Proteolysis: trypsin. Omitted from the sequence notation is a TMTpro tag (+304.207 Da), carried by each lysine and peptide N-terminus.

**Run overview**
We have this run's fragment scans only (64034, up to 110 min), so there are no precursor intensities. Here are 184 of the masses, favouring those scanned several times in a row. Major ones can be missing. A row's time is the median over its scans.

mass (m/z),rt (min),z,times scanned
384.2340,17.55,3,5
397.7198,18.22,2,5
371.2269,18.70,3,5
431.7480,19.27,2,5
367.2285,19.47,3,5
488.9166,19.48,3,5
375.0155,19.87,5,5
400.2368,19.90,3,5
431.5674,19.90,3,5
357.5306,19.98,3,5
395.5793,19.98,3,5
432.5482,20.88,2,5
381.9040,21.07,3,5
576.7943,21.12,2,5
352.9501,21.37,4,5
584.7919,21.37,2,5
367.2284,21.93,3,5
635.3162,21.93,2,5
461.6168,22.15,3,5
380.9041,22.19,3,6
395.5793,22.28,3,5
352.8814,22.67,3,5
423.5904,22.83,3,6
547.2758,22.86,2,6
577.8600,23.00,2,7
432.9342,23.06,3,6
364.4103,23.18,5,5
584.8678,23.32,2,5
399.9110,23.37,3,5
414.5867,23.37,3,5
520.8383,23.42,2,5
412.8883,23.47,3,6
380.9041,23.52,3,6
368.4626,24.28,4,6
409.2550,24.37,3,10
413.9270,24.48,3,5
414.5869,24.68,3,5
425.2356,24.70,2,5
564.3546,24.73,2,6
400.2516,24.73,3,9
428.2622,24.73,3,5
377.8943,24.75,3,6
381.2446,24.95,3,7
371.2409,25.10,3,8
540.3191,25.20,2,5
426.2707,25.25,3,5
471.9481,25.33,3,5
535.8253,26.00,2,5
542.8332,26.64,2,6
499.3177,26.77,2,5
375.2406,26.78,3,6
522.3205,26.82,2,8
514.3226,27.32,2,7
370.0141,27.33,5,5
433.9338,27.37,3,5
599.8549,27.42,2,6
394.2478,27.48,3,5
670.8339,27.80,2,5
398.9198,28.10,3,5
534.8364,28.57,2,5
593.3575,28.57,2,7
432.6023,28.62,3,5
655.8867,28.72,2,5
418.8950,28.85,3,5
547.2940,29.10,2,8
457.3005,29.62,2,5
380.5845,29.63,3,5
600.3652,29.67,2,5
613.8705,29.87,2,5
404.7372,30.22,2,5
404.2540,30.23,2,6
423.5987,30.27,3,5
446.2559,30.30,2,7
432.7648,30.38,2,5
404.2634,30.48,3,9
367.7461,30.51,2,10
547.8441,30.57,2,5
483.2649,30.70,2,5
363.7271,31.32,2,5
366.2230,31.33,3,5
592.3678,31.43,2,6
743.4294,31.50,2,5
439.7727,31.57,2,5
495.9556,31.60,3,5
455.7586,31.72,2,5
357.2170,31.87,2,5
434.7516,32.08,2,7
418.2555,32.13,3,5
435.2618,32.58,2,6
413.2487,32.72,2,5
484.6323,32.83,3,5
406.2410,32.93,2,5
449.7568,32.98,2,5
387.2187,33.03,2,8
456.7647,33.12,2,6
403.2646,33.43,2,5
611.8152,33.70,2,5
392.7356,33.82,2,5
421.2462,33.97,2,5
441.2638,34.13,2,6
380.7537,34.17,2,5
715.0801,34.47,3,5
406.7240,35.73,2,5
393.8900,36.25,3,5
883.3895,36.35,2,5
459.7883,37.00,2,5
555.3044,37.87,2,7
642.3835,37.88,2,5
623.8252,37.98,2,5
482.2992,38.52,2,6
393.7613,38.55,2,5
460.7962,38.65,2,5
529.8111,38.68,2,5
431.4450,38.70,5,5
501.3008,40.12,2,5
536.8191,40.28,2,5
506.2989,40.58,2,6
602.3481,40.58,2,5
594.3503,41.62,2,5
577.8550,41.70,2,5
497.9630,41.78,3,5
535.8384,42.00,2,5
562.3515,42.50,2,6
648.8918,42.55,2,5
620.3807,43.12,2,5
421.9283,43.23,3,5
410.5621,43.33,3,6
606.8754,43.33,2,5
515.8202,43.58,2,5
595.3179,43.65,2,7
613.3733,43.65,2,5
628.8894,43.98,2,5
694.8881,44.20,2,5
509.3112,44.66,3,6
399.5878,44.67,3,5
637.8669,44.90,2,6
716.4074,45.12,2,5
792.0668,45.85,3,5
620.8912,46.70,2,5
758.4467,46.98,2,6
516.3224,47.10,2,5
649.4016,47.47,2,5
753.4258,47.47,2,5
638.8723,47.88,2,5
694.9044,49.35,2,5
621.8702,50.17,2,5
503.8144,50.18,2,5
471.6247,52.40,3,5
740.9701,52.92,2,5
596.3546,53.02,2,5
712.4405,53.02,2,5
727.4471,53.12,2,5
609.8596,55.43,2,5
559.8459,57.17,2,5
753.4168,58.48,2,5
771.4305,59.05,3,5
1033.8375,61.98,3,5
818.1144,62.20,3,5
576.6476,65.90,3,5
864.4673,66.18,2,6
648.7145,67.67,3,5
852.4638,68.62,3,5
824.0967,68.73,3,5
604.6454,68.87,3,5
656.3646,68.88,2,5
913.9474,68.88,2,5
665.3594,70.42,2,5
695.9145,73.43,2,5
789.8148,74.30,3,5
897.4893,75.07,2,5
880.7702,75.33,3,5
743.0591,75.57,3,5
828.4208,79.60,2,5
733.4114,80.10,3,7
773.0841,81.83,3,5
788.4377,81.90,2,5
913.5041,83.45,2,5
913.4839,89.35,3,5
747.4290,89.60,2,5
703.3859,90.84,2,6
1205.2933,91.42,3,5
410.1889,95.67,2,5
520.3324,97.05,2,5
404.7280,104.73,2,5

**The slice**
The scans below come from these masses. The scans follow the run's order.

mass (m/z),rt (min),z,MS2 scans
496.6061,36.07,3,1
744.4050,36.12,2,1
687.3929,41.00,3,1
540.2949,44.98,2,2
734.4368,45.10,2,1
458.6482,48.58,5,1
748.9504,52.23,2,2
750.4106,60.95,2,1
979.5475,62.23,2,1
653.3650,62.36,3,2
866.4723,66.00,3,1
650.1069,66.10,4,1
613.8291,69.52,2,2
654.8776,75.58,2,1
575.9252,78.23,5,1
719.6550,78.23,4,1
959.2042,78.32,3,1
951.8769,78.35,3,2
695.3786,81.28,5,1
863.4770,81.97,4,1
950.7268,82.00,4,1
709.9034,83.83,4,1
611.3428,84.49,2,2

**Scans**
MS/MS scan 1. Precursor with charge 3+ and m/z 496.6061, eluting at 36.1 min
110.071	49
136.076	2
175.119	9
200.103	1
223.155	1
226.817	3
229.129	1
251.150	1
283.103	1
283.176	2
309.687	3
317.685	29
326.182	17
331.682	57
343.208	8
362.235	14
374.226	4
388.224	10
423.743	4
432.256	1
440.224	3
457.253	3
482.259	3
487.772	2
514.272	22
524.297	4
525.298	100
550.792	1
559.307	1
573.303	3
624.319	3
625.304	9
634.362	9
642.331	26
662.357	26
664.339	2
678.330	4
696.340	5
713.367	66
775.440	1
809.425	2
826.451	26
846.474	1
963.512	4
ID: GYHLAQGNAPR
Posterior probability: 0.75
Could also be: GYHLAQGNPAR (confidence 0.15)
Marked peaks (top candidate):
110.071	49	imm(H)
136.076	2	imm(Y)
175.119	9	y1
200.103	1	internal AQ
223.155	1	internal HL-CO
226.817	3	none
229.129	1	y4^2
251.150	1	internal HL
283.103	1	none
283.176	2	none
309.687	3	none
317.685	29	none
326.182	17	y3-NH3
331.682	57	b3^2
343.208	8	y3
362.235	14	b1
374.226	4	none
388.224	10	b4^2
423.743	4	b5^2
432.256	1	none
440.224	3	y4-NH3
457.253	3	y4
482.259	3	y9^2
487.772	2	b6^2
514.272	22	y5
524.297	4	none
525.298	100	b2
550.792	1	none
559.307	1	none
573.303	3	b8^2
624.319	3	none
625.304	9	y6-NH3
634.362	9	a3
642.331	26	y6
662.357	26	b3
664.339	2	none
678.330	4	none
696.340	5	y7-NH3
713.367	66	y7
775.440	1	b4
809.425	2	y8-NH3
826.451	26	y8
846.474	1	b5
963.512	4	y9

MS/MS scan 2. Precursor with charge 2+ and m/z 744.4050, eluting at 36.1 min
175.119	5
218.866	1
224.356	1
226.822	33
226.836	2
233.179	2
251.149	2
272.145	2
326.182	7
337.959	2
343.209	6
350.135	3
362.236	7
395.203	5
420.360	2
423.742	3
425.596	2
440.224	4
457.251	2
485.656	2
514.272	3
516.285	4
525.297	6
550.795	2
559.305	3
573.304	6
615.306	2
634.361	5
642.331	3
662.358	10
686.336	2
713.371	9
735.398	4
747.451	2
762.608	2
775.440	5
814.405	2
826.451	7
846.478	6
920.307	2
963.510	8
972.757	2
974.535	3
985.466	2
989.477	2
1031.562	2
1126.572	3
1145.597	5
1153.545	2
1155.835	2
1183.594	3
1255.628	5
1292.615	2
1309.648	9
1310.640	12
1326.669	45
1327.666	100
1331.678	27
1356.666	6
ID: GYHLAQGNAPR
Posterior probability: 0.60
Could also be: GYHLAQGNPAR (confidence 0.30)
Marked peaks (top candidate):
175.119	5	y1
218.866	1	none
224.356	1	none
226.822	33	none
226.836	2	none
233.179	2	none
251.149	2	none
272.145	2	none
326.182	7	y3-NH3
337.959	2	none
343.209	6	y3
350.135	3	none
362.236	7	b1
395.203	5	none
420.360	2	none
423.742	3	b5^2
425.596	2	none
440.224	4	y4-NH3
457.251	2	y4
485.656	2	none
514.272	3	y5
516.285	4	b7^2
525.297	6	b2
550.795	2	none
559.305	3	none
573.304	6	b8^2
615.306	2	none
634.361	5	a3
642.331	3	y6
662.358	10	b3
686.336	2	none
713.371	9	y7
735.398	4	precursor-H2O^2
747.451	2	a4
762.608	2	none
775.440	5	b4
814.405	2	none
826.451	7	y8
846.478	6	b5
920.307	2	none
963.510	8	y9
972.757	2	none
974.535	3	b6
985.466	2	none
989.477	2	none
1031.562	2	b7
1126.572	3	y10
1145.597	5	b8
1153.545	2	none
1155.835	2	none
1183.594	3	none
1255.628	5	none
1292.615	2	none
1309.648	9	none
1310.640	12	none
1326.669	45	none
1327.666	100	none
1331.678	27	none
1356.666	6	none

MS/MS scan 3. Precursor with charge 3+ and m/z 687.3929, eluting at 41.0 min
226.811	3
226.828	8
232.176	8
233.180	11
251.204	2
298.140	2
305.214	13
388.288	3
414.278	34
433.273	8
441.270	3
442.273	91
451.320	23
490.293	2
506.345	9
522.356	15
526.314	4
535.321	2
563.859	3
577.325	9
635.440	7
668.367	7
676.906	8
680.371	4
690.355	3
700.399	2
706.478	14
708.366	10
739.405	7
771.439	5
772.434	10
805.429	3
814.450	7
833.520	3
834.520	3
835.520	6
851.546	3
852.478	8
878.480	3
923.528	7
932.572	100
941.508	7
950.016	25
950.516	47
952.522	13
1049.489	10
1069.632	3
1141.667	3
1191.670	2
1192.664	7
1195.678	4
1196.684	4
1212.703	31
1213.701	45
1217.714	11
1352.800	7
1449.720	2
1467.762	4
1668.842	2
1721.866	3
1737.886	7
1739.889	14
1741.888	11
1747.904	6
ID: QGSMPEDQKK
Posterior probability: 0.90
Could also be: n/a
Marked peaks:
226.811	3	none
226.828	8	none
232.176	8	none
233.180	11	none
251.204	2	none
298.140	2	none
305.214	13	whole tag
388.288	3	none
414.278	34	none
433.273	8	b1
441.270	3	none
442.273	91	none
451.320	23	y1
490.293	2	b2
506.345	9	y3^2
522.356	15	none
526.314	4	none
535.321	2	none
563.859	3	y4^2
577.325	9	b3
635.440	7	none
668.367	7	none
676.906	8	y6^2
680.371	4	a4
690.355	3	b4-H2O
700.399	2	none
706.478	14	none
708.366	10	b4
739.405	7	none
771.439	5	none
772.434	10	none
805.429	3	b5
814.450	7	y9^2
833.520	3	none
834.520	3	none
835.520	6	none
851.546	3	none
852.478	8	none
878.480	3	none
923.528	7	none
932.572	100	none
941.508	7	none
950.016	25	none
950.516	47	none
952.522	13	none
1049.489	10	b7
1069.632	3	none
1141.667	3	none
1191.670	2	none
1192.664	7	none
1195.678	4	none
1196.684	4	none
1212.703	31	none
1213.701	45	none
1217.714	11	none
1352.800	7	y6
1449.720	2	none
1467.762	4	none
1668.842	2	none
1721.866	3	none
1737.886	7	none
1739.889	14	none
1741.888	11	none
1747.904	6	none

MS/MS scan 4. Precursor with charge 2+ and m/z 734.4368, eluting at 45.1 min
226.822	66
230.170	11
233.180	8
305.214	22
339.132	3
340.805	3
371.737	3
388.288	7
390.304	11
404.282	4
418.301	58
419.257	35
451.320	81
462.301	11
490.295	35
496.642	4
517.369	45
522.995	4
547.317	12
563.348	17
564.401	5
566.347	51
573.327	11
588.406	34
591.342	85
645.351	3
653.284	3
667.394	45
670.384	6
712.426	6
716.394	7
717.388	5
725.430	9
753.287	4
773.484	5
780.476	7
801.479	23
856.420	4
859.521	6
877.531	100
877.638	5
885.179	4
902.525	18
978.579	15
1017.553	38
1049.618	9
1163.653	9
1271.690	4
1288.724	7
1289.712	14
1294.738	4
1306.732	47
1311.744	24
ID: NATPITN[+0.9840]K
Posterior probability: 0.99
Could also be: n/a
Marked peaks:
226.822	66	none
230.170	11	none
233.180	8	none
305.214	22	whole tag
339.132	3	none
340.805	3	none
371.737	3	none
388.288	7	none
390.304	11	none
404.282	4	none
418.301	58	none
419.257	35	b1
451.320	81	y1
462.301	11	a2
490.295	35	b2
496.642	4	none
517.369	45	none
522.995	4	none
547.317	12	none
563.348	17	a3
564.401	5	none
566.347	51	y2
573.327	11	b3-H2O
588.406	34	none
591.342	85	b3
645.351	3	none
653.284	3	none
667.394	45	y3
670.384	6	b4-H2O
712.426	6	none
716.394	7	none
717.388	5	none
725.430	9	precursor-H2O^2
753.287	4	none
773.484	5	a5
780.476	7	y4
801.479	23	b5
856.420	4	none
859.521	6	y5-H2O
877.531	100	y5
877.638	5	none
885.179	4	none
902.525	18	b6
978.579	15	y6
1017.553	38	b7
1049.618	9	y7
1163.653	9	none
1271.690	4	none
1288.724	7	none
1289.712	14	none
1294.738	4	none
1306.732	47	none
1311.744	24	none

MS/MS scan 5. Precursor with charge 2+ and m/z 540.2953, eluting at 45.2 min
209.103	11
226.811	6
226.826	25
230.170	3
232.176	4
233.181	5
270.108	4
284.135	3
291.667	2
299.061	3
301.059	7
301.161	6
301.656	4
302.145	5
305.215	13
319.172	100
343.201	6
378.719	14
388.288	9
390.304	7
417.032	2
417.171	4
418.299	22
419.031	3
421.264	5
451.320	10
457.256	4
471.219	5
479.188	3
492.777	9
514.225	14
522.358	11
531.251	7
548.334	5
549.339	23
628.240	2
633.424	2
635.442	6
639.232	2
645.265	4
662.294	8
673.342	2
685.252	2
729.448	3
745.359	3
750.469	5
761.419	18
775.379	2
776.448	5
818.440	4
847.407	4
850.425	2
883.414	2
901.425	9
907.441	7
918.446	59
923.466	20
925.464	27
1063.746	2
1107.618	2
ID: IMPDGSR
Posterior probability: 0.80
Could also be: n/a
Marked peaks:
209.103	11	none
226.811	6	none
226.826	25	none
230.170	3	none
232.176	4	none
233.181	5	none
270.108	4	internal PDG
284.135	3	none
291.667	2	none
299.061	3	none
301.059	7	none
301.161	6	y3-H2O
301.656	4	none
302.145	5	y3-NH3
305.215	13	whole tag
319.172	100	y3
343.201	6	none
378.719	14	none
388.288	9	none
390.304	7	a1
417.032	2	none
417.171	4	y4-NH3
418.299	22	b1
419.031	3	none
421.264	5	none
451.320	10	none
457.256	4	none
471.219	5	none
479.188	3	none
492.777	9	none
514.225	14	y5-NH3
522.358	11	none
531.251	7	y5
548.334	5	none
549.339	23	b2
628.240	2	none
633.424	2	none
635.442	6	none
639.232	2	none
645.265	4	y6-NH3
662.294	8	y6
673.342	2	none
685.252	2	none
729.448	3	none
745.359	3	none
750.469	5	none
761.419	18	b4
775.379	2	none
776.448	5	none
818.440	4	b5
847.407	4	none
850.425	2	none
883.414	2	none
901.425	9	none
907.441	7	none
918.446	59	none
923.466	20	none
925.464	27	none
1063.746	2	none
1107.618	2	none

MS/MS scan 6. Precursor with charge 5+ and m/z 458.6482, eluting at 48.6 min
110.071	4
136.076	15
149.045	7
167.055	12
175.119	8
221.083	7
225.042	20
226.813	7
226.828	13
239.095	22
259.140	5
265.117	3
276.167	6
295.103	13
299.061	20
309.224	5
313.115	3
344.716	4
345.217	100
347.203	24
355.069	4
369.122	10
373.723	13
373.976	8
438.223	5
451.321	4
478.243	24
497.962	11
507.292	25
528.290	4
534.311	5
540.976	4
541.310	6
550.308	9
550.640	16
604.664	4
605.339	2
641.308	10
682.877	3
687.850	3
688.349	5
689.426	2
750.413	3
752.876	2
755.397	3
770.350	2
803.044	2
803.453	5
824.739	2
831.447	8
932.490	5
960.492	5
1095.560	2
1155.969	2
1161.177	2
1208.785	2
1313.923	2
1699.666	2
ID: RIDPETIRPHEYMATR
Posterior probability: 0.99
Could also be: n/a
Marked peaks:
110.071	4	imm(H)
136.076	15	imm(Y)
149.045	7	none
167.055	12	none
175.119	8	y1
221.083	7	none
225.042	20	none
226.813	7	none
226.828	13	none
239.095	22	none
259.140	5	y2-NH3
265.117	3	none
276.167	6	y2
295.103	13	none
299.061	20	none
309.224	5	none
313.115	3	none
344.716	4	none
345.217	100	b3^2
347.203	24	y3
355.069	4	none
369.122	10	none
373.723	13	none
373.976	8	none
438.223	5	none
451.321	4	none
478.243	24	y4
497.962	11	none
507.292	25	b10^3
528.290	4	none
534.311	5	none
540.976	4	none
541.310	6	none
550.308	9	b11^3
550.640	16	b11^3 isotope
604.664	4	b12^3
605.339	2	none
641.308	10	y5
682.877	3	none
687.850	3	y11^2
688.349	5	none
689.426	2	b3
750.413	3	none
752.876	2	none
755.397	3	none
770.350	2	y6
803.044	2	none
803.453	5	none
824.739	2	none
831.447	8	none
932.490	5	none
960.492	5	none
1095.560	2	none
1155.969	2	none
1161.177	2	none
1208.785	2	none
1313.923	2	none
1699.666	2	none

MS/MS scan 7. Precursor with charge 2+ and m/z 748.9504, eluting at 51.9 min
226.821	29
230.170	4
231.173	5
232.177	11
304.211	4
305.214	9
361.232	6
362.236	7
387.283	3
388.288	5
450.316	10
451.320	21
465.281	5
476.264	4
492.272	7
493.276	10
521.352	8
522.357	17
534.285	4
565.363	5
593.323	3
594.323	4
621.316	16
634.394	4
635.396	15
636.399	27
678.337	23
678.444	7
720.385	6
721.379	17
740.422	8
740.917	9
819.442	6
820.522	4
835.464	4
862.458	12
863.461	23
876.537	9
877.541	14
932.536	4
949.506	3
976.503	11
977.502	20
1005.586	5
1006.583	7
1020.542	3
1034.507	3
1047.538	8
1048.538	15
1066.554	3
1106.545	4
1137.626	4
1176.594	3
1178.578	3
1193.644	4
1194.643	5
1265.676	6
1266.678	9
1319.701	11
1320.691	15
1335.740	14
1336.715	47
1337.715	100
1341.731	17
ID: NDSVVINK
Posterior probability: 0.55
Could also be: NDSVVLNK (confidence 0.30)
Marked peaks (top candidate):
226.821	29	none
230.170	4	none
231.173	5	none
232.177	11	none
304.211	4	none
305.214	9	whole tag
361.232	6	none
362.236	7	none
387.283	3	none
388.288	5	none
450.316	10	none
451.320	21	y1
465.281	5	none
476.264	4	none
492.272	7	none
493.276	10	none
521.352	8	none
522.357	17	none
534.285	4	b2
565.363	5	y2
593.323	3	a3
594.323	4	none
621.316	16	b3
634.394	4	none
635.396	15	none
636.399	27	none
678.337	23	none
678.444	7	y3
720.385	6	b4
721.379	17	none
740.422	8	none
740.917	9	none
819.442	6	none
820.522	4	none
835.464	4	none
862.458	12	none
863.461	23	none
876.537	9	none
877.541	14	none
932.536	4	b6
949.506	3	none
976.503	11	none
977.502	20	none
1005.586	5	none
1006.583	7	none
1020.542	3	none
1034.507	3	none
1047.538	8	none
1048.538	15	none
1066.554	3	none
1106.545	4	none
1137.626	4	none
1176.594	3	none
1178.578	3	none
1193.644	4	none
1194.643	5	none
1265.676	6	none
1266.678	9	none
1319.701	11	none
1320.691	15	none
1335.740	14	none
1336.715	47	none
1337.715	100	none
1341.731	17	none
Looks chimeric with: GMEGAINAK [z=2] - b2 493.28, y2 522.36, y3 636.40, y5 820.52, b6 863.46, y6 877.54, b7 977.50, y7 1006.58, b8 1048.54, y8 1137.63

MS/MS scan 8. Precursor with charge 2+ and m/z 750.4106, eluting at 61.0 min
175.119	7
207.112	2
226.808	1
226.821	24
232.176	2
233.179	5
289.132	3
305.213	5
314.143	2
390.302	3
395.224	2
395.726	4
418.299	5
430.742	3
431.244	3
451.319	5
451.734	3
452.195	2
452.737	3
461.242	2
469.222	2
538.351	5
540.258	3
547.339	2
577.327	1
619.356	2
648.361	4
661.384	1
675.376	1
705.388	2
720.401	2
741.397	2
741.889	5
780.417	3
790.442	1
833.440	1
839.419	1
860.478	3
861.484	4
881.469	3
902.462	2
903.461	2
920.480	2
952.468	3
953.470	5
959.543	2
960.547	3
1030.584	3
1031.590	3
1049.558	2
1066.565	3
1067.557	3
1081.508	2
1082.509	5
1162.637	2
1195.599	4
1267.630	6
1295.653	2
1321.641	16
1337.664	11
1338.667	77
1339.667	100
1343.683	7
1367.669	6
ID: QFAQ[+0.9840]TPALYR
Posterior probability: 0.80
Could also be: n/a
Marked peaks:
175.119	7	y1
207.112	2	none
226.808	1	none
226.821	24	none
232.176	2	none
233.179	5	none
289.132	3	none
305.213	5	whole tag
314.143	2	none
390.302	3	none
395.224	2	none
395.726	4	none
418.299	5	none
430.742	3	none
431.244	3	none
451.319	5	none
451.734	3	y8-H2O^2
452.195	2	none
452.737	3	none
461.242	2	none
469.222	2	none
538.351	5	none
540.258	3	none
547.339	2	none
577.327	1	none
619.356	2	y5
648.361	4	none
661.384	1	none
675.376	1	none
705.388	2	none
720.401	2	y6
741.397	2	precursor-H2O^2
741.889	5	precursor-NH3^2
780.417	3	b4
790.442	1	none
833.440	1	none
839.419	1	none
860.478	3	none
861.484	4	none
881.469	3	b5
902.462	2	y8-H2O
903.461	2	y8-NH3
920.480	2	y8
952.468	3	none
953.470	5	none
959.543	2	none
960.547	3	none
1030.584	3	none
1031.590	3	none
1049.558	2	b7
1066.565	3	none
1067.557	3	y9
1081.508	2	none
1082.509	5	none
1162.637	2	b8
1195.599	4	none
1267.630	6	none
1295.653	2	none
1321.641	16	none
1337.664	11	none
1338.667	77	none
1339.667	100	none
1343.683	7	none
1367.669	6	none
Looks chimeric with: LENQAVAYMR [z=2] - y3 469.22, y4 540.26, b2 547.34, b3 661.38, b5 860.48, y8 952.47, b6 959.54, b7 1030.58, y9 1081.51

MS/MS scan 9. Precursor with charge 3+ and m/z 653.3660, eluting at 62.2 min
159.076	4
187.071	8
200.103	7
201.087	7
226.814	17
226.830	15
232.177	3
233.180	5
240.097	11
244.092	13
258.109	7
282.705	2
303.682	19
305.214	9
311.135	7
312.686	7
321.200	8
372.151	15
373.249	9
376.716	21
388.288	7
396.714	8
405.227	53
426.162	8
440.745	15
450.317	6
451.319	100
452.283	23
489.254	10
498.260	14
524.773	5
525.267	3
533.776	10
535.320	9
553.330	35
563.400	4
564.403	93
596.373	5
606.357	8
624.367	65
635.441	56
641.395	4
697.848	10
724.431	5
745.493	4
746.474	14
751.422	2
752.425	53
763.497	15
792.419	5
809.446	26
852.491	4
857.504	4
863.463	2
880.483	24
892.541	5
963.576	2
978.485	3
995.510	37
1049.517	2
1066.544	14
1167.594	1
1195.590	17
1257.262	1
ID: FTAQGADAEQALK
Posterior probability: 0.99
Could also be: n/a
Marked peaks:
159.076	4	internal AD-CO
187.071	8	internal AD
200.103	7	internal AQ
201.087	7	internal AE
226.814	17	none
226.830	15	none
232.177	3	none
233.180	5	none
240.097	11	internal EQ-H2O
244.092	13	internal GAD
258.109	7	internal EQ
282.705	2	y2^2
303.682	19	none
305.214	9	whole tag
311.135	7	none
312.686	7	none
321.200	8	none
372.151	15	internal QGAD
373.249	9	none
376.716	21	none
388.288	7	none
396.714	8	none
405.227	53	none
426.162	8	none
440.745	15	none
450.317	6	none
451.319	100	y1
452.283	23	b1
489.254	10	none
498.260	14	none
524.773	5	none
525.267	3	none
533.776	10	none
535.320	9	b2-H2O
553.330	35	b2
563.400	4	none
564.403	93	y2
596.373	5	a3
606.357	8	b3-H2O
624.367	65	b3
635.441	56	y3
641.395	4	none
697.848	10	none
724.431	5	a4
745.493	4	y4-H2O
746.474	14	y4-NH3
751.422	2	none
752.425	53	b4
763.497	15	y4
792.419	5	b5-NH3
809.446	26	b5
852.491	4	a6
857.504	4	none
863.463	2	b6-NH3
880.483	24	b6
892.541	5	y5
963.576	2	y6
978.485	3	b7-NH3
995.510	37	b7
1049.517	2	b8-NH3
1066.544	14	b8
1167.594	1	a9
1195.590	17	b9
1257.262	1	none

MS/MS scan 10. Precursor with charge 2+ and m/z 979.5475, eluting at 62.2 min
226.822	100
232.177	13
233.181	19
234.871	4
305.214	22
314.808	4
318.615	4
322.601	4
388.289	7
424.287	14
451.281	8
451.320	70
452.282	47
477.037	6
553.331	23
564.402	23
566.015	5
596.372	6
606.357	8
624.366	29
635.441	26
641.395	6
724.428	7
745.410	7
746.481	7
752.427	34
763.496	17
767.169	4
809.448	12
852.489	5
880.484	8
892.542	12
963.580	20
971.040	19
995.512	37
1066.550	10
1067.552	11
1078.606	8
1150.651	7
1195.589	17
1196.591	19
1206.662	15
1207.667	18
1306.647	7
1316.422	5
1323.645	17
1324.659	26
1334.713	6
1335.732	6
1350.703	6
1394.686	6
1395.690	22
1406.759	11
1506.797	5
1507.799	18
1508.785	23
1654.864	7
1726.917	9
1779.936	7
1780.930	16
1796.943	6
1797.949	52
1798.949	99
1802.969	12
The same neutral mass as scan 9, in a different charge state and at about the same time. Shared peaks include that scan's b8, b9, y1, y2, y3, y4, y5 and y6.
ID: FTAQGADAEQALK
Posterior probability: 0.99
Could also be: n/a
Marked peaks:
226.822	100	none
232.177	13	none
233.181	19	none
234.871	4	none
305.214	22	whole tag
314.808	4	none
318.615	4	none
322.601	4	none
388.289	7	none
424.287	14	a1
451.281	8	none
451.320	70	y1
452.282	47	b1
477.037	6	none
553.331	23	b2
564.402	23	y2
566.015	5	none
596.372	6	a3
606.357	8	b3-H2O
624.366	29	b3
635.441	26	y3
641.395	6	none
724.428	7	a4
745.410	7	none
746.481	7	y4-NH3
752.427	34	b4
763.496	17	y4
767.169	4	none
809.448	12	b5
852.489	5	a6
880.484	8	b6
892.542	12	y5
963.580	20	y6
971.040	19	precursor-NH3^2
995.512	37	b7
1066.550	10	b8
1067.552	11	b8 isotope
1078.606	8	y7
1150.651	7	none
1195.589	17	b9
1196.591	19	b9 isotope
1206.662	15	y9
1207.667	18	y9 isotope
1306.647	7	none
1316.422	5	none
1323.645	17	b10
1324.659	26	b10 isotope
1334.713	6	y10
1335.732	6	none
1350.703	6	none
1394.686	6	b11
1395.690	22	none
1406.759	11	none
1506.797	5	y12
1507.799	18	none
1508.785	23	none
1654.864	7	none
1726.917	9	none
1779.936	7	none
1780.930	16	none
1796.943	6	none
1797.949	52	none
1798.949	99	none
1802.969	12	none

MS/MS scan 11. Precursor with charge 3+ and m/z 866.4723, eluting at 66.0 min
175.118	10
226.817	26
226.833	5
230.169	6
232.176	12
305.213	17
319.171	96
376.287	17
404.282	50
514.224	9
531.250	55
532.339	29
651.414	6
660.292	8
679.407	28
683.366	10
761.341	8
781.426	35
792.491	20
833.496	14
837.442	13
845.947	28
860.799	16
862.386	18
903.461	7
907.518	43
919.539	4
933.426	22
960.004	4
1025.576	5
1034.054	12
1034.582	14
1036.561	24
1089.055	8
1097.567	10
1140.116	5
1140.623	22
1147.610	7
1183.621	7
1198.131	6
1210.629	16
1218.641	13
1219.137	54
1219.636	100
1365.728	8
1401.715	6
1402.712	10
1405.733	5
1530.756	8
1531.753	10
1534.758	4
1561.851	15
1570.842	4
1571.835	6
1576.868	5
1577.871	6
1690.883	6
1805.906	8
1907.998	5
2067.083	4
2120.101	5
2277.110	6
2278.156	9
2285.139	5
ID: VQFIDEPVKATTEPDGSR
Posterior probability: 0.99
Could also be: n/a
Marked peaks:
175.118	10	y1
226.817	26	none
226.833	5	none
230.169	6	none
232.176	12	none
305.213	17	whole tag
319.171	96	y3
376.287	17	a1
404.282	50	b1
514.224	9	y5-NH3
531.250	55	y5
532.339	29	b2
651.414	6	a3
660.292	8	y6
679.407	28	b3
683.366	10	y10^2
761.341	8	y7
781.426	35	y12^2
792.491	20	b4
833.496	14	none
837.442	13	y13-NH3^2
845.947	28	y13^2
860.799	16	precursor-NH3^3
862.386	18	y8
903.461	7	y14^2
907.518	43	b5
919.539	4	none
933.426	22	y9
960.004	4	y15^2
1025.576	5	b13-NH3^2
1034.054	12	none
1034.582	14	none
1036.561	24	b6
1089.055	8	y17-NH3^2
1097.567	10	y17^2
1140.116	5	b15^2
1140.623	22	none
1147.610	7	none
1183.621	7	none
1198.131	6	none
1210.629	16	none
1218.641	13	none
1219.137	54	none
1219.636	100	none
1365.728	8	y10
1401.715	6	none
1402.712	10	none
1405.733	5	none
1530.756	8	none
1531.753	10	none
1534.758	4	none
1561.851	15	y12
1570.842	4	none
1571.835	6	none
1576.868	5	none
1577.871	6	none
1690.883	6	y13
1805.906	8	y14
1907.998	5	none
2067.083	4	none
2120.101	5	none
2277.110	6	none
2278.156	9	none
2285.139	5	none

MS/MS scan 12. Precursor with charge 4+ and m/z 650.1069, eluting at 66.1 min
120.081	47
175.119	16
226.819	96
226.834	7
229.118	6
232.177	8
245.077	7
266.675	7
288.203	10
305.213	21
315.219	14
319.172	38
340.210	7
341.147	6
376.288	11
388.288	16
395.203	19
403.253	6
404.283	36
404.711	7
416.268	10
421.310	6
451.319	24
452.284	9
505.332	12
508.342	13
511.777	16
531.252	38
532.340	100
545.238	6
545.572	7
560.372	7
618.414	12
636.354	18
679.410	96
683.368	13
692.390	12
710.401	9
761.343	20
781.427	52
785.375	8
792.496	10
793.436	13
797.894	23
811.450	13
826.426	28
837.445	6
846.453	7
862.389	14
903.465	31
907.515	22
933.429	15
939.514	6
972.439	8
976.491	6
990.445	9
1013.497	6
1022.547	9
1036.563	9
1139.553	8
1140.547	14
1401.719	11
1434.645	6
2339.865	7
Same neutral mass as scan 11, at another charge and at about the same time. The peaks in common include scan 11's y3, y5, y7, y8, y9, y10^2, y12^2 and y14^2.
ID: VQFIDEPVKATTEPDGSR
Posterior probability: 0.99
Could also be: n/a
Marked peaks:
120.081	47	imm(F)
175.119	16	y1
226.819	96	none
226.834	7	none
229.118	6	internal ID
232.177	8	none
245.077	7	internal DE
266.675	7	none
288.203	10	none
305.213	21	whole tag
315.219	14	none
319.172	38	y3
340.210	7	none
341.147	6	none
376.288	11	a1
388.288	16	none
395.203	19	none
403.253	6	none
404.283	36	b1
404.711	7	none
416.268	10	none
421.310	6	none
451.319	24	none
452.284	9	none
505.332	12	none
508.342	13	none
511.777	16	none
531.252	38	y5
532.340	100	b2
545.238	6	none
545.572	7	none
560.372	7	none
618.414	12	none
636.354	18	none
679.410	96	b3
683.368	13	y10^2
692.390	12	none
710.401	9	none
761.343	20	y7
781.427	52	y12^2
785.375	8	none
792.496	10	b4
793.436	13	none
797.894	23	none
811.450	13	none
826.426	28	none
837.445	6	y13-NH3^2
846.453	7	none
862.389	14	y8
903.465	31	y14^2
907.515	22	b5
933.429	15	y9
939.514	6	none
972.439	8	none
976.491	6	none
990.445	9	none
1013.497	6	none
1022.547	9	none
1036.563	9	b6
1139.553	8	none
1140.547	14	none
1401.719	11	none
1434.645	6	none
2339.865	7	none

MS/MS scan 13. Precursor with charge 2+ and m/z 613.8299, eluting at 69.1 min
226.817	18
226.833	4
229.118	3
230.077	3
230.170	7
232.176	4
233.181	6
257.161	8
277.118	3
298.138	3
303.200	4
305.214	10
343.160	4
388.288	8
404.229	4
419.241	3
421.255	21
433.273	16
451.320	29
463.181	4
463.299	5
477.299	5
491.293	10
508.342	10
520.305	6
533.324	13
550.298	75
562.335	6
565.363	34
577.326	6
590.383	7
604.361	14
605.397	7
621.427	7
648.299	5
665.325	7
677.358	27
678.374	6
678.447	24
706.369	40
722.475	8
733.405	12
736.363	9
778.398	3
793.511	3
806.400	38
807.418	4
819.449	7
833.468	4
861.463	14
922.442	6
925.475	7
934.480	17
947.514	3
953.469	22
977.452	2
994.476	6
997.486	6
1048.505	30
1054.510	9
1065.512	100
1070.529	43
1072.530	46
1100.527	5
ID: WADEFVR
Posterior probability: 0.98
Could also be: n/a
Marked peaks:
226.817	18	none
226.833	4	none
229.118	3	none
230.077	3	none
230.170	7	none
232.176	4	none
233.181	6	none
257.161	8	y2-NH3
277.118	3	none
298.138	3	none
303.200	4	none
305.214	10	whole tag
343.160	4	none
388.288	8	none
404.229	4	y3-NH3
419.241	3	none
421.255	21	y3
433.273	16	none
451.320	29	none
463.181	4	internal ADEF
463.299	5	a1
477.299	5	none
491.293	10	b1
508.342	10	none
520.305	6	none
533.324	13	none
550.298	75	y4
562.335	6	b2
565.363	34	none
577.326	6	none
590.383	7	none
604.361	14	none
605.397	7	none
621.427	7	none
648.299	5	y5-NH3
665.325	7	y5
677.358	27	b3
678.374	6	none
678.447	24	none
706.369	40	none
722.475	8	none
733.405	12	none
736.363	9	y6
778.398	3	none
793.511	3	none
806.400	38	b4
807.418	4	none
819.449	7	none
833.468	4	none
861.463	14	none
922.442	6	none
925.475	7	a5
934.480	17	none
947.514	3	none
953.469	22	b5
977.452	2	none
994.476	6	none
997.486	6	none
1048.505	30	none
1054.510	9	none
1065.512	100	none
1070.529	43	none
1072.530	46	none
1100.527	5	none

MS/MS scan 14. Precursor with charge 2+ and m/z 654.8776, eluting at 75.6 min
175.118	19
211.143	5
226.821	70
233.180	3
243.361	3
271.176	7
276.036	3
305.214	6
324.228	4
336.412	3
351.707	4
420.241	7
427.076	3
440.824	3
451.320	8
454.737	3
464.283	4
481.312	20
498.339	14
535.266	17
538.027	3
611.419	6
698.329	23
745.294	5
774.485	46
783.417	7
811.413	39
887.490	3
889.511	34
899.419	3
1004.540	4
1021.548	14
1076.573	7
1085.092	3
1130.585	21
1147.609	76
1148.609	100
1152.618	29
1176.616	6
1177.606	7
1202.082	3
ID: DDYLPLIR
Posterior probability: 0.99
Could also be: n/a
Marked peaks:
175.118	19	y1
211.143	5	none
226.821	70	none
233.180	3	none
243.361	3	none
271.176	7	y2-NH3
276.036	3	none
305.214	6	whole tag
324.228	4	internal LPL
336.412	3	none
351.707	4	none
420.241	7	b1
427.076	3	none
440.824	3	none
451.320	8	none
454.737	3	none
464.283	4	none
481.312	20	y4-NH3
498.339	14	y4
535.266	17	b2
538.027	3	none
611.419	6	y5
698.329	23	b3
745.294	5	none
774.485	46	y6
783.417	7	a4
811.413	39	b4
887.490	3	none
889.511	34	y7
899.419	3	none
1004.540	4	none
1021.548	14	b6
1076.573	7	none
1085.092	3	none
1130.585	21	none
1147.609	76	none
1148.609	100	none
1152.618	29	none
1176.616	6	none
1177.606	7	none
1202.082	3	none

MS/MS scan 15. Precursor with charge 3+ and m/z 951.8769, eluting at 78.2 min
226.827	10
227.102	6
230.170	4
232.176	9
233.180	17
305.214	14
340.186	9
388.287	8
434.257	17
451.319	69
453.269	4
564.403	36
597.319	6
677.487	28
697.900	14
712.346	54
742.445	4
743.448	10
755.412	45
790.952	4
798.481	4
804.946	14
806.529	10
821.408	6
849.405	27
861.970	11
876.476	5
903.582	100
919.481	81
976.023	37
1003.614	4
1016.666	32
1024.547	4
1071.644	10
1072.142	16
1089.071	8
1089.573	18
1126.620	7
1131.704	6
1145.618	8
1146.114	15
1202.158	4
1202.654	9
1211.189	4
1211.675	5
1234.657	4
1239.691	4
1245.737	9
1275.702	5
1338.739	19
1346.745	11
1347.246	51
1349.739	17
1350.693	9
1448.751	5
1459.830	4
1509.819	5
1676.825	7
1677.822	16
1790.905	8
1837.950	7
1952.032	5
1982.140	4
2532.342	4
ID: EYDHIKDVNDLPELLK
Posterior probability: 0.99
Could also be: n/a
Marked peaks:
226.827	10	none
227.102	6	internal PE
230.170	4	none
232.176	9	none
233.180	17	none
305.214	14	whole tag
340.186	9	internal LPE
388.287	8	none
434.257	17	b1
451.319	69	y1
453.269	4	internal LPEL
564.403	36	y2
597.319	6	b2
677.487	28	y3
697.900	14	b6^2
712.346	54	b3
742.445	4	none
743.448	10	none
755.412	45	b7^2
790.952	4	none
798.481	4	internal DHIK
804.946	14	b8^2
806.529	10	y4
821.408	6	a4
849.405	27	b4
861.970	11	b9^2
876.476	5	none
903.582	100	y5
919.481	81	b10^2
976.023	37	b11^2
1003.614	4	none
1016.666	32	y6
1024.547	4	b12^2
1071.644	10	y13^2
1072.142	16	y13^2 isotope
1089.071	8	b13^2
1089.573	18	b13^2 isotope
1126.620	7	none
1131.704	6	none
1145.618	8	b14^2
1146.114	15	b14^2 isotope
1202.158	4	b15^2
1202.654	9	b15^2 isotope
1211.189	4	none
1211.675	5	none
1234.657	4	none
1239.691	4	none
1245.737	9	y8
1275.702	5	none
1338.739	19	none
1346.745	11	none
1347.246	51	none
1349.739	17	none
1350.693	9	none
1448.751	5	none
1459.830	4	y10
1509.819	5	b7
1676.825	7	none
1677.822	16	none
1790.905	8	none
1837.950	7	b10
1952.032	5	none
1982.140	4	none
2532.342	4	none

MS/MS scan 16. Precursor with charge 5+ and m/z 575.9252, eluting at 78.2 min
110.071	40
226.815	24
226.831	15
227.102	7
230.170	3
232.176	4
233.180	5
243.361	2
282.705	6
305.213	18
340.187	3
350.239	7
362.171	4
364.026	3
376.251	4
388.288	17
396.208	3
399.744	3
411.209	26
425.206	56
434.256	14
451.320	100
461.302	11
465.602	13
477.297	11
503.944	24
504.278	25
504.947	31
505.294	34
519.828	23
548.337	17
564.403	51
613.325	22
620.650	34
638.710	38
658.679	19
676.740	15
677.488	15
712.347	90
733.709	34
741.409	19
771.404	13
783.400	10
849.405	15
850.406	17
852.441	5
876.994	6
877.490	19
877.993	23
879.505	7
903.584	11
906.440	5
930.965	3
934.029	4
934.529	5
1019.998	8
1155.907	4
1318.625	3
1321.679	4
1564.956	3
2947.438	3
Against scan 15, this peptide measures about 21.98 Da heavier. Recurring here: that scan's b1, b3, b4, y1, y2 and y3.
ID: EYDHIKDVNDLPELLK and a sodium ion in place of a proton (+21.982 Da), position not fixed by the fragments
Posterior probability: 0.90
Could also be: n/a
Marked peaks:
110.071	40	imm(H)
226.815	24	none
226.831	15	none
227.102	7	none
230.170	3	none
232.176	4	none
233.180	5	none
243.361	2	none
282.705	6	y2^2
305.213	18	whole tag
340.187	3	none
350.239	7	none
362.171	4	internal LPE[+21.9819]
364.026	3	none
376.251	4	none
388.288	17	none
396.208	3	none
399.744	3	none
411.209	26	none
425.206	56	b4^2
434.256	14	b1
451.320	100	y1
461.302	11	none
465.602	13	b6^3
477.297	11	none
503.944	24	b7^3
504.278	25	b7^3 isotope
504.947	31	none
505.294	34	none
519.828	23	y6^2
548.337	17	internal KD
564.403	51	y2
613.325	22	b10^3
620.650	34	none
638.710	38	y11^3
658.679	19	none
676.740	15	none
677.488	15	y3
712.347	90	b3
733.709	34	b13^3
741.409	19	y10^2
771.404	13	b14^3
783.400	10	none
849.405	15	b4
850.406	17	none
852.441	5	none
876.994	6	none
877.490	19	none
877.993	23	none
879.505	7	none
903.584	11	none
906.440	5	none
930.965	3	none
934.029	4	none
934.529	5	none
1019.998	8	none
1155.907	4	none
1318.625	3	none
1321.679	4	none
1564.956	3	none
2947.438	3	none

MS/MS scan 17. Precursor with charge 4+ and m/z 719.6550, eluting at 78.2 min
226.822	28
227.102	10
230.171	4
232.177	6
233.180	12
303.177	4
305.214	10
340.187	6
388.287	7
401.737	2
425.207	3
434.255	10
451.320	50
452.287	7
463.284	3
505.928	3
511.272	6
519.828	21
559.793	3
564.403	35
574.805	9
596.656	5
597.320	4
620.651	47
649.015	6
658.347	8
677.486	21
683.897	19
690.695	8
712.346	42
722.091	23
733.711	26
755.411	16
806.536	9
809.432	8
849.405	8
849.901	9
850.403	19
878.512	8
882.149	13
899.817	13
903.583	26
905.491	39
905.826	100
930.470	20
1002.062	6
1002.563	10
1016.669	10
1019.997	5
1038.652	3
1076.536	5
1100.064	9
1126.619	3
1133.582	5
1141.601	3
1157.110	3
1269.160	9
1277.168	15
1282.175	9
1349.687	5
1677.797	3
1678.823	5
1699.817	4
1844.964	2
Same neutral mass as scan 16, at another charge and at about the same time. A modification may sit on another residue here, which would move the fragments between the two sites. Recurring here: that scan's b1, b3, b4, b4^2, b13^3, y1, y2 and y3.
ID: EYDHIKDVNDLPELLK with a sodium ion in place of a proton (+21.982 Da); the site is not settled
Posterior probability: 0.90
Could also be: n/a
Marked peaks:
226.822	28	none
227.102	10	internal PE
230.171	4	none
232.177	6	none
233.180	12	none
303.177	4	none
305.214	10	whole tag
340.187	6	internal LPE
388.287	7	none
401.737	2	none
425.207	3	b4^2
434.255	10	b1
451.320	50	y1
452.287	7	none
463.284	3	none
505.928	3	none
511.272	6	none
519.828	21	none
559.793	3	none
564.403	35	y2
574.805	9	none
596.656	5	none
597.320	4	b2
620.651	47	b10^3
649.015	6	none
658.347	8	b11^3
677.486	21	y3
683.897	19	y9^2
690.695	8	b12^3
712.346	42	b3
722.091	23	y13^3
733.711	26	b13^3
755.411	16	b7^2
806.536	9	y4
809.432	8	none
849.405	8	b4
849.901	9	none
850.403	19	none
878.512	8	none
882.149	13	none
899.817	13	none
903.583	26	y5
905.491	39	none
905.826	100	none
930.470	20	b10^2
1002.062	6	none
1002.563	10	none
1016.669	10	y6
1019.997	5	none
1038.652	3	none
1076.536	5	none
1100.064	9	b13^2
1126.619	3	none
1133.582	5	none
1141.601	3	none
1157.110	3	none
1269.160	9	none
1277.168	15	none
1282.175	9	none
1349.687	5	none
1677.797	3	none
1678.823	5	none
1699.817	4	none
1844.964	2	none

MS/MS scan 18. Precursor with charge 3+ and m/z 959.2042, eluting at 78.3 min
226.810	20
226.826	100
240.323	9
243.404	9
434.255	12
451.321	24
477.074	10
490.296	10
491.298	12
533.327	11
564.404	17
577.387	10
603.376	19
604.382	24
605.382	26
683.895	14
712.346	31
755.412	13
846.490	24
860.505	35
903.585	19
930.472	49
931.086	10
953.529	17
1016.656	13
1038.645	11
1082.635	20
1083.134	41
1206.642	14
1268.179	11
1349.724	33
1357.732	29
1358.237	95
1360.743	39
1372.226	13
ID: EYDHIKDVNDLPELLK with a sodium ion in place of a proton (+21.982 Da) (unlocalised)
Posterior probability: 0.40
Could also be: n/a
Marked peaks:
226.810	20	none
226.826	100	none
240.323	9	none
243.404	9	none
434.255	12	b1
451.321	24	y1
477.074	10	none
490.296	10	none
491.298	12	none
533.327	11	none
564.404	17	y2
577.387	10	none
603.376	19	none
604.382	24	none
605.382	26	none
683.895	14	y9^2
712.346	31	b3
755.412	13	b7^2
846.490	24	none
860.505	35	none
903.585	19	y5
930.472	49	b10^2
931.086	10	none
953.529	17	precursor-NH3^3
1016.656	13	y6
1038.645	11	none
1082.635	20	y13^2
1083.134	41	y13^2 isotope
1206.642	14	none
1268.179	11	none
1349.724	33	none
1357.732	29	none
1358.237	95	none
1360.743	39	none
1372.226	13	none

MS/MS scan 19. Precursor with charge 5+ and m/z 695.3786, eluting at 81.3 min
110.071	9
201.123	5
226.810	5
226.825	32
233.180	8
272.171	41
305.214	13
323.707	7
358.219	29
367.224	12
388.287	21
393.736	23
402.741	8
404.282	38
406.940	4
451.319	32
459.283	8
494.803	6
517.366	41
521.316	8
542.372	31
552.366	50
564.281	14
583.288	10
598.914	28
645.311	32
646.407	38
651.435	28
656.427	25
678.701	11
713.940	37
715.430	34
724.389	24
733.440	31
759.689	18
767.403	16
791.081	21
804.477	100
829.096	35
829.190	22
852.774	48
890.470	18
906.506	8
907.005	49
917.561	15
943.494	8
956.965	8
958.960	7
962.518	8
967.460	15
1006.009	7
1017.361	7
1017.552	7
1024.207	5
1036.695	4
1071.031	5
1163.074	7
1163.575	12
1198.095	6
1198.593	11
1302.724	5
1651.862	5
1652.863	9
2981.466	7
ID: VLESAIANAEHNDGADIDDLKVTK plus a sodium ion in place of a proton (+21.982 Da), site not determined
Posterior probability: 0.90
Could also be: n/a
Marked peaks:
110.071	9	imm(H)
201.123	5	internal VT
226.810	5	none
226.825	32	none
233.180	8	none
272.171	41	none
305.214	13	whole tag
323.707	7	none
358.219	29	none
367.224	12	none
388.287	21	none
393.736	23	none
402.741	8	none
404.282	38	b1
406.940	4	none
451.319	32	y1
459.283	8	none
494.803	6	none
517.366	41	b2
521.316	8	none
542.372	31	y4^2
552.366	50	y2
564.281	14	none
583.288	10	none
598.914	28	y5^2
645.311	32	none
646.407	38	b3
651.435	28	y3
656.427	25	y6^2
678.701	11	y13^3
713.940	37	y7^2
715.430	34	b4-H2O
724.389	24	y14^3
733.440	31	b4
759.689	18	none
767.403	16	y15^3
791.081	21	y16^3
804.477	100	b5
829.096	35	y17^3
829.190	22	none
852.774	48	y18^3
890.470	18	y19^3
906.506	8	none
907.005	49	none
917.561	15	b6
943.494	8	none
956.965	8	none
958.960	7	none
962.518	8	none
967.460	15	b16^2
1006.009	7	none
1017.361	7	none
1017.552	7	y13^2
1024.207	5	none
1036.695	4	none
1071.031	5	none
1163.074	7	none
1163.575	12	none
1198.095	6	none
1198.593	11	none
1302.724	5	b10
1651.862	5	none
1652.863	9	none
2981.466	7	none

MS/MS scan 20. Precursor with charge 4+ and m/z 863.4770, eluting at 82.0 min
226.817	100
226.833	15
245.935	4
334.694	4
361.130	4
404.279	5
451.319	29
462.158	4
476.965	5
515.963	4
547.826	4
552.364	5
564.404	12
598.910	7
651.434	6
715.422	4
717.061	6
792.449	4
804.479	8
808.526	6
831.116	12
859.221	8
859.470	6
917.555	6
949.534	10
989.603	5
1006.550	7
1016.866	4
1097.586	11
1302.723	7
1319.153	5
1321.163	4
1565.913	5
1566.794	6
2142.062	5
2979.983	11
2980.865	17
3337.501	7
Relative to scan 19, the neutral mass is about 21.98 Da lighter. Recurring here: scan 19's b1, b5, b6, b10, y1, y2, y3 and y5^2. Shifted by that mass, divided by the ion's charge: that scan's y13^2 to 1006.55, y14^3 to 717.06.
ID: VLESAIANAEHNDGADIDDLKVTK
Posterior probability: 0.90
Could also be: n/a
Marked peaks:
226.817	100	none
226.833	15	none
245.935	4	none
334.694	4	none
361.130	4	none
404.279	5	b1
451.319	29	y1
462.158	4	none
476.965	5	none
515.963	4	none
547.826	4	none
552.364	5	y2
564.404	12	none
598.910	7	y5^2
651.434	6	y3
715.422	4	b4-H2O
717.061	6	y14^3
792.449	4	none
804.479	8	b5
808.526	6	none
831.116	12	none
859.221	8	precursor-NH3^4
859.470	6	precursor-NH3^4 isotope
917.555	6	b6
949.534	10	y12^2
989.603	5	none
1006.550	7	y13^2
1016.866	4	none
1097.586	11	none
1302.723	7	b10
1319.153	5	none
1321.163	4	none
1565.913	5	none
1566.794	6	none
2142.062	5	none
2979.983	11	none
2980.865	17	none
3337.501	7	none

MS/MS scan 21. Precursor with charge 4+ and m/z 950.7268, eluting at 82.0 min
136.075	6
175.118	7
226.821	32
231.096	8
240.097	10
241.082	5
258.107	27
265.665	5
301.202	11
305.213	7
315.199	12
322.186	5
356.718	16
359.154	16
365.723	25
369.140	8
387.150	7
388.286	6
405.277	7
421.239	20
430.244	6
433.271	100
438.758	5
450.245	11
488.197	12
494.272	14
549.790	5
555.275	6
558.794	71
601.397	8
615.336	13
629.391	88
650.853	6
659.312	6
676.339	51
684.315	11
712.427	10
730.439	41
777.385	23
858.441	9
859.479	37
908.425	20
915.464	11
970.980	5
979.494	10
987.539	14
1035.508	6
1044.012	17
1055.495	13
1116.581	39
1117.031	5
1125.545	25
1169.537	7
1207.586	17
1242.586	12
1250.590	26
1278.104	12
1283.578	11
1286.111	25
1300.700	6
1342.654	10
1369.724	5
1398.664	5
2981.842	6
ID: QPVTEQEIASYYEQNKNNFMTPEQFR
Posterior probability: 0.99
Could also be: n/a
Marked peaks:
136.075	6	imm(Y)
175.118	7	y1
226.821	32	none
231.096	8	internal TE
240.097	10	internal EQ-H2O
241.082	5	none
258.107	27	internal EQ
265.665	5	none
301.202	11	none
305.213	7	whole tag
315.199	12	none
322.186	5	y2
356.718	16	none
359.154	16	internal TEQ
365.723	25	none
369.140	8	internal EQE-H2O
387.150	7	internal EQE
388.286	6	none
405.277	7	a1
421.239	20	none
430.244	6	none
433.271	100	b1
438.758	5	none
450.245	11	y3
488.197	12	internal TEQE
494.272	14	none
549.790	5	none
555.275	6	internal PVTEQ
558.794	71	none
601.397	8	a3
615.336	13	none
629.391	88	b3
650.853	6	none
659.312	6	y5-NH3
676.339	51	y5
684.315	11	internal PVTEQE
712.427	10	b4-H2O
730.439	41	b4
777.385	23	y6
858.441	9	y11^2
859.479	37	b5
908.425	20	y7
915.464	11	y12^2
970.980	5	y13-NH3^2
979.494	10	y13^2
987.539	14	b6
1035.508	6	y14-NH3^2
1044.012	17	y14^2
1055.495	13	y8
1116.581	39	b7
1117.031	5	y15-NH3^2
1125.545	25	y15^2
1169.537	7	y9
1207.586	17	none
1242.586	12	none
1250.590	26	y17^2
1278.104	12	none
1283.578	11	y10
1286.111	25	y18^2
1300.700	6	b9
1342.654	10	y19^2
1369.724	5	b10-H2O
1398.664	5	y20-NH3^2
2981.842	6	none

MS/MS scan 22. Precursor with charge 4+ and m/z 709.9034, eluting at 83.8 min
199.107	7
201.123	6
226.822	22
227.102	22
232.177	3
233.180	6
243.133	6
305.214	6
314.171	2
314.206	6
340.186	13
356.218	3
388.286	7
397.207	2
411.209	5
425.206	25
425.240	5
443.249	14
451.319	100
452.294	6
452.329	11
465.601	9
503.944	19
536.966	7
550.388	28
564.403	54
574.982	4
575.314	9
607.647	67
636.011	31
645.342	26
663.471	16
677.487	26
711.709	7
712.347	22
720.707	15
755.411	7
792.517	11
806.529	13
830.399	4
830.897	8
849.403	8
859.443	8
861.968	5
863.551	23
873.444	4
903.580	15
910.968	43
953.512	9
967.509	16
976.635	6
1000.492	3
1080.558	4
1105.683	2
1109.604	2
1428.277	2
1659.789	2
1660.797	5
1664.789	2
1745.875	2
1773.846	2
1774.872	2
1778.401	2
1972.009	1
ID: unidentified

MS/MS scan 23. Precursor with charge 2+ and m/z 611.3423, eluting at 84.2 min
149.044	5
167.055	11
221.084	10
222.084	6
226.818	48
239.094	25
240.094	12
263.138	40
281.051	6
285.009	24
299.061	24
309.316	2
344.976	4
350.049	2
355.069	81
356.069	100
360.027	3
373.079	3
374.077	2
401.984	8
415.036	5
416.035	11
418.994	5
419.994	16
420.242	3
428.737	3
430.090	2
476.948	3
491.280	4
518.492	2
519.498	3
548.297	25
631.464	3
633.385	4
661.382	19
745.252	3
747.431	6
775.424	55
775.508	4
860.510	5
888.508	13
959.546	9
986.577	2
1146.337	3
ID: DAGLNIAPF
Posterior probability: 0.99
Could also be: n/a
Marked peaks:
149.044	5	none
167.055	11	none
221.084	10	none
222.084	6	none
226.818	48	none
239.094	25	none
240.094	12	none
263.138	40	y2
281.051	6	none
285.009	24	none
299.061	24	none
309.316	2	none
344.976	4	none
350.049	2	none
355.069	81	none
356.069	100	none
360.027	3	none
373.079	3	none
374.077	2	none
401.984	8	none
415.036	5	none
416.035	11	none
418.994	5	none
419.994	16	none
420.242	3	b1
428.737	3	none
430.090	2	none
476.948	3	none
491.280	4	b2
518.492	2	none
519.498	3	none
548.297	25	b3
631.464	3	none
633.385	4	a4
661.382	19	b4
745.252	3	none
747.431	6	a5
775.424	55	b5
775.508	4	none
860.510	5	a6
888.508	13	b6
959.546	9	b7
986.577	2	none
1146.337	3	none

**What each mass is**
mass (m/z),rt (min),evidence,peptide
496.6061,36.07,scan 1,GYHLAQGNAPR (uncertain)
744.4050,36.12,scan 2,GYHLAQGNAPR (uncertain)
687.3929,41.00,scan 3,QGSMPEDQKK
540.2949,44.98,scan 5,IMPDGSR (uncertain)
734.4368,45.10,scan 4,NATPITN[+0.9840]K
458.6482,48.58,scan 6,RIDPETIRPHEYMATR
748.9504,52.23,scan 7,NDSVVINK (I or L uncertain)
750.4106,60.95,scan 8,QFAQ[+0.9840]TPALYR (uncertain)
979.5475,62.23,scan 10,FTAQGADAEQALK
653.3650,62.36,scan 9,FTAQGADAEQALK
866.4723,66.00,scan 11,VQFIDEPVKATTEPDGSR
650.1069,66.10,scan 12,VQFIDEPVKATTEPDGSR
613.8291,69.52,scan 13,WADEFVR
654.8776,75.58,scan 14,DDYLPLIR
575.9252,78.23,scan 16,EYDHIKDVNDLPELLK + a sodium ion in place of a proton (+21.982 Da) (site open)
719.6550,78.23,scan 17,"EYDHIKDVNDLPELLK plus a sodium ion in place of a proton (+21.982 Da), site not determined"
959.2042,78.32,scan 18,EYDHIKDVNDLPELLK + a sodium ion in place of a proton (+21.982 Da) (site open) (only a guess)
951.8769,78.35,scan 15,EYDHIKDVNDLPELLK
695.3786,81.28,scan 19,VLESAIANAEHNDGADIDDLKVTK with a sodium ion in place of a proton (+21.982 Da); the site is not settled
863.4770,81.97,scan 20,VLESAIANAEHNDGADIDDLKVTK
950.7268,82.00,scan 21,QPVTEQEIASYYEQNKNNFMTPEQFR
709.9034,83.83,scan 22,unlabelled
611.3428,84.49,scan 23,DAGLNIAPF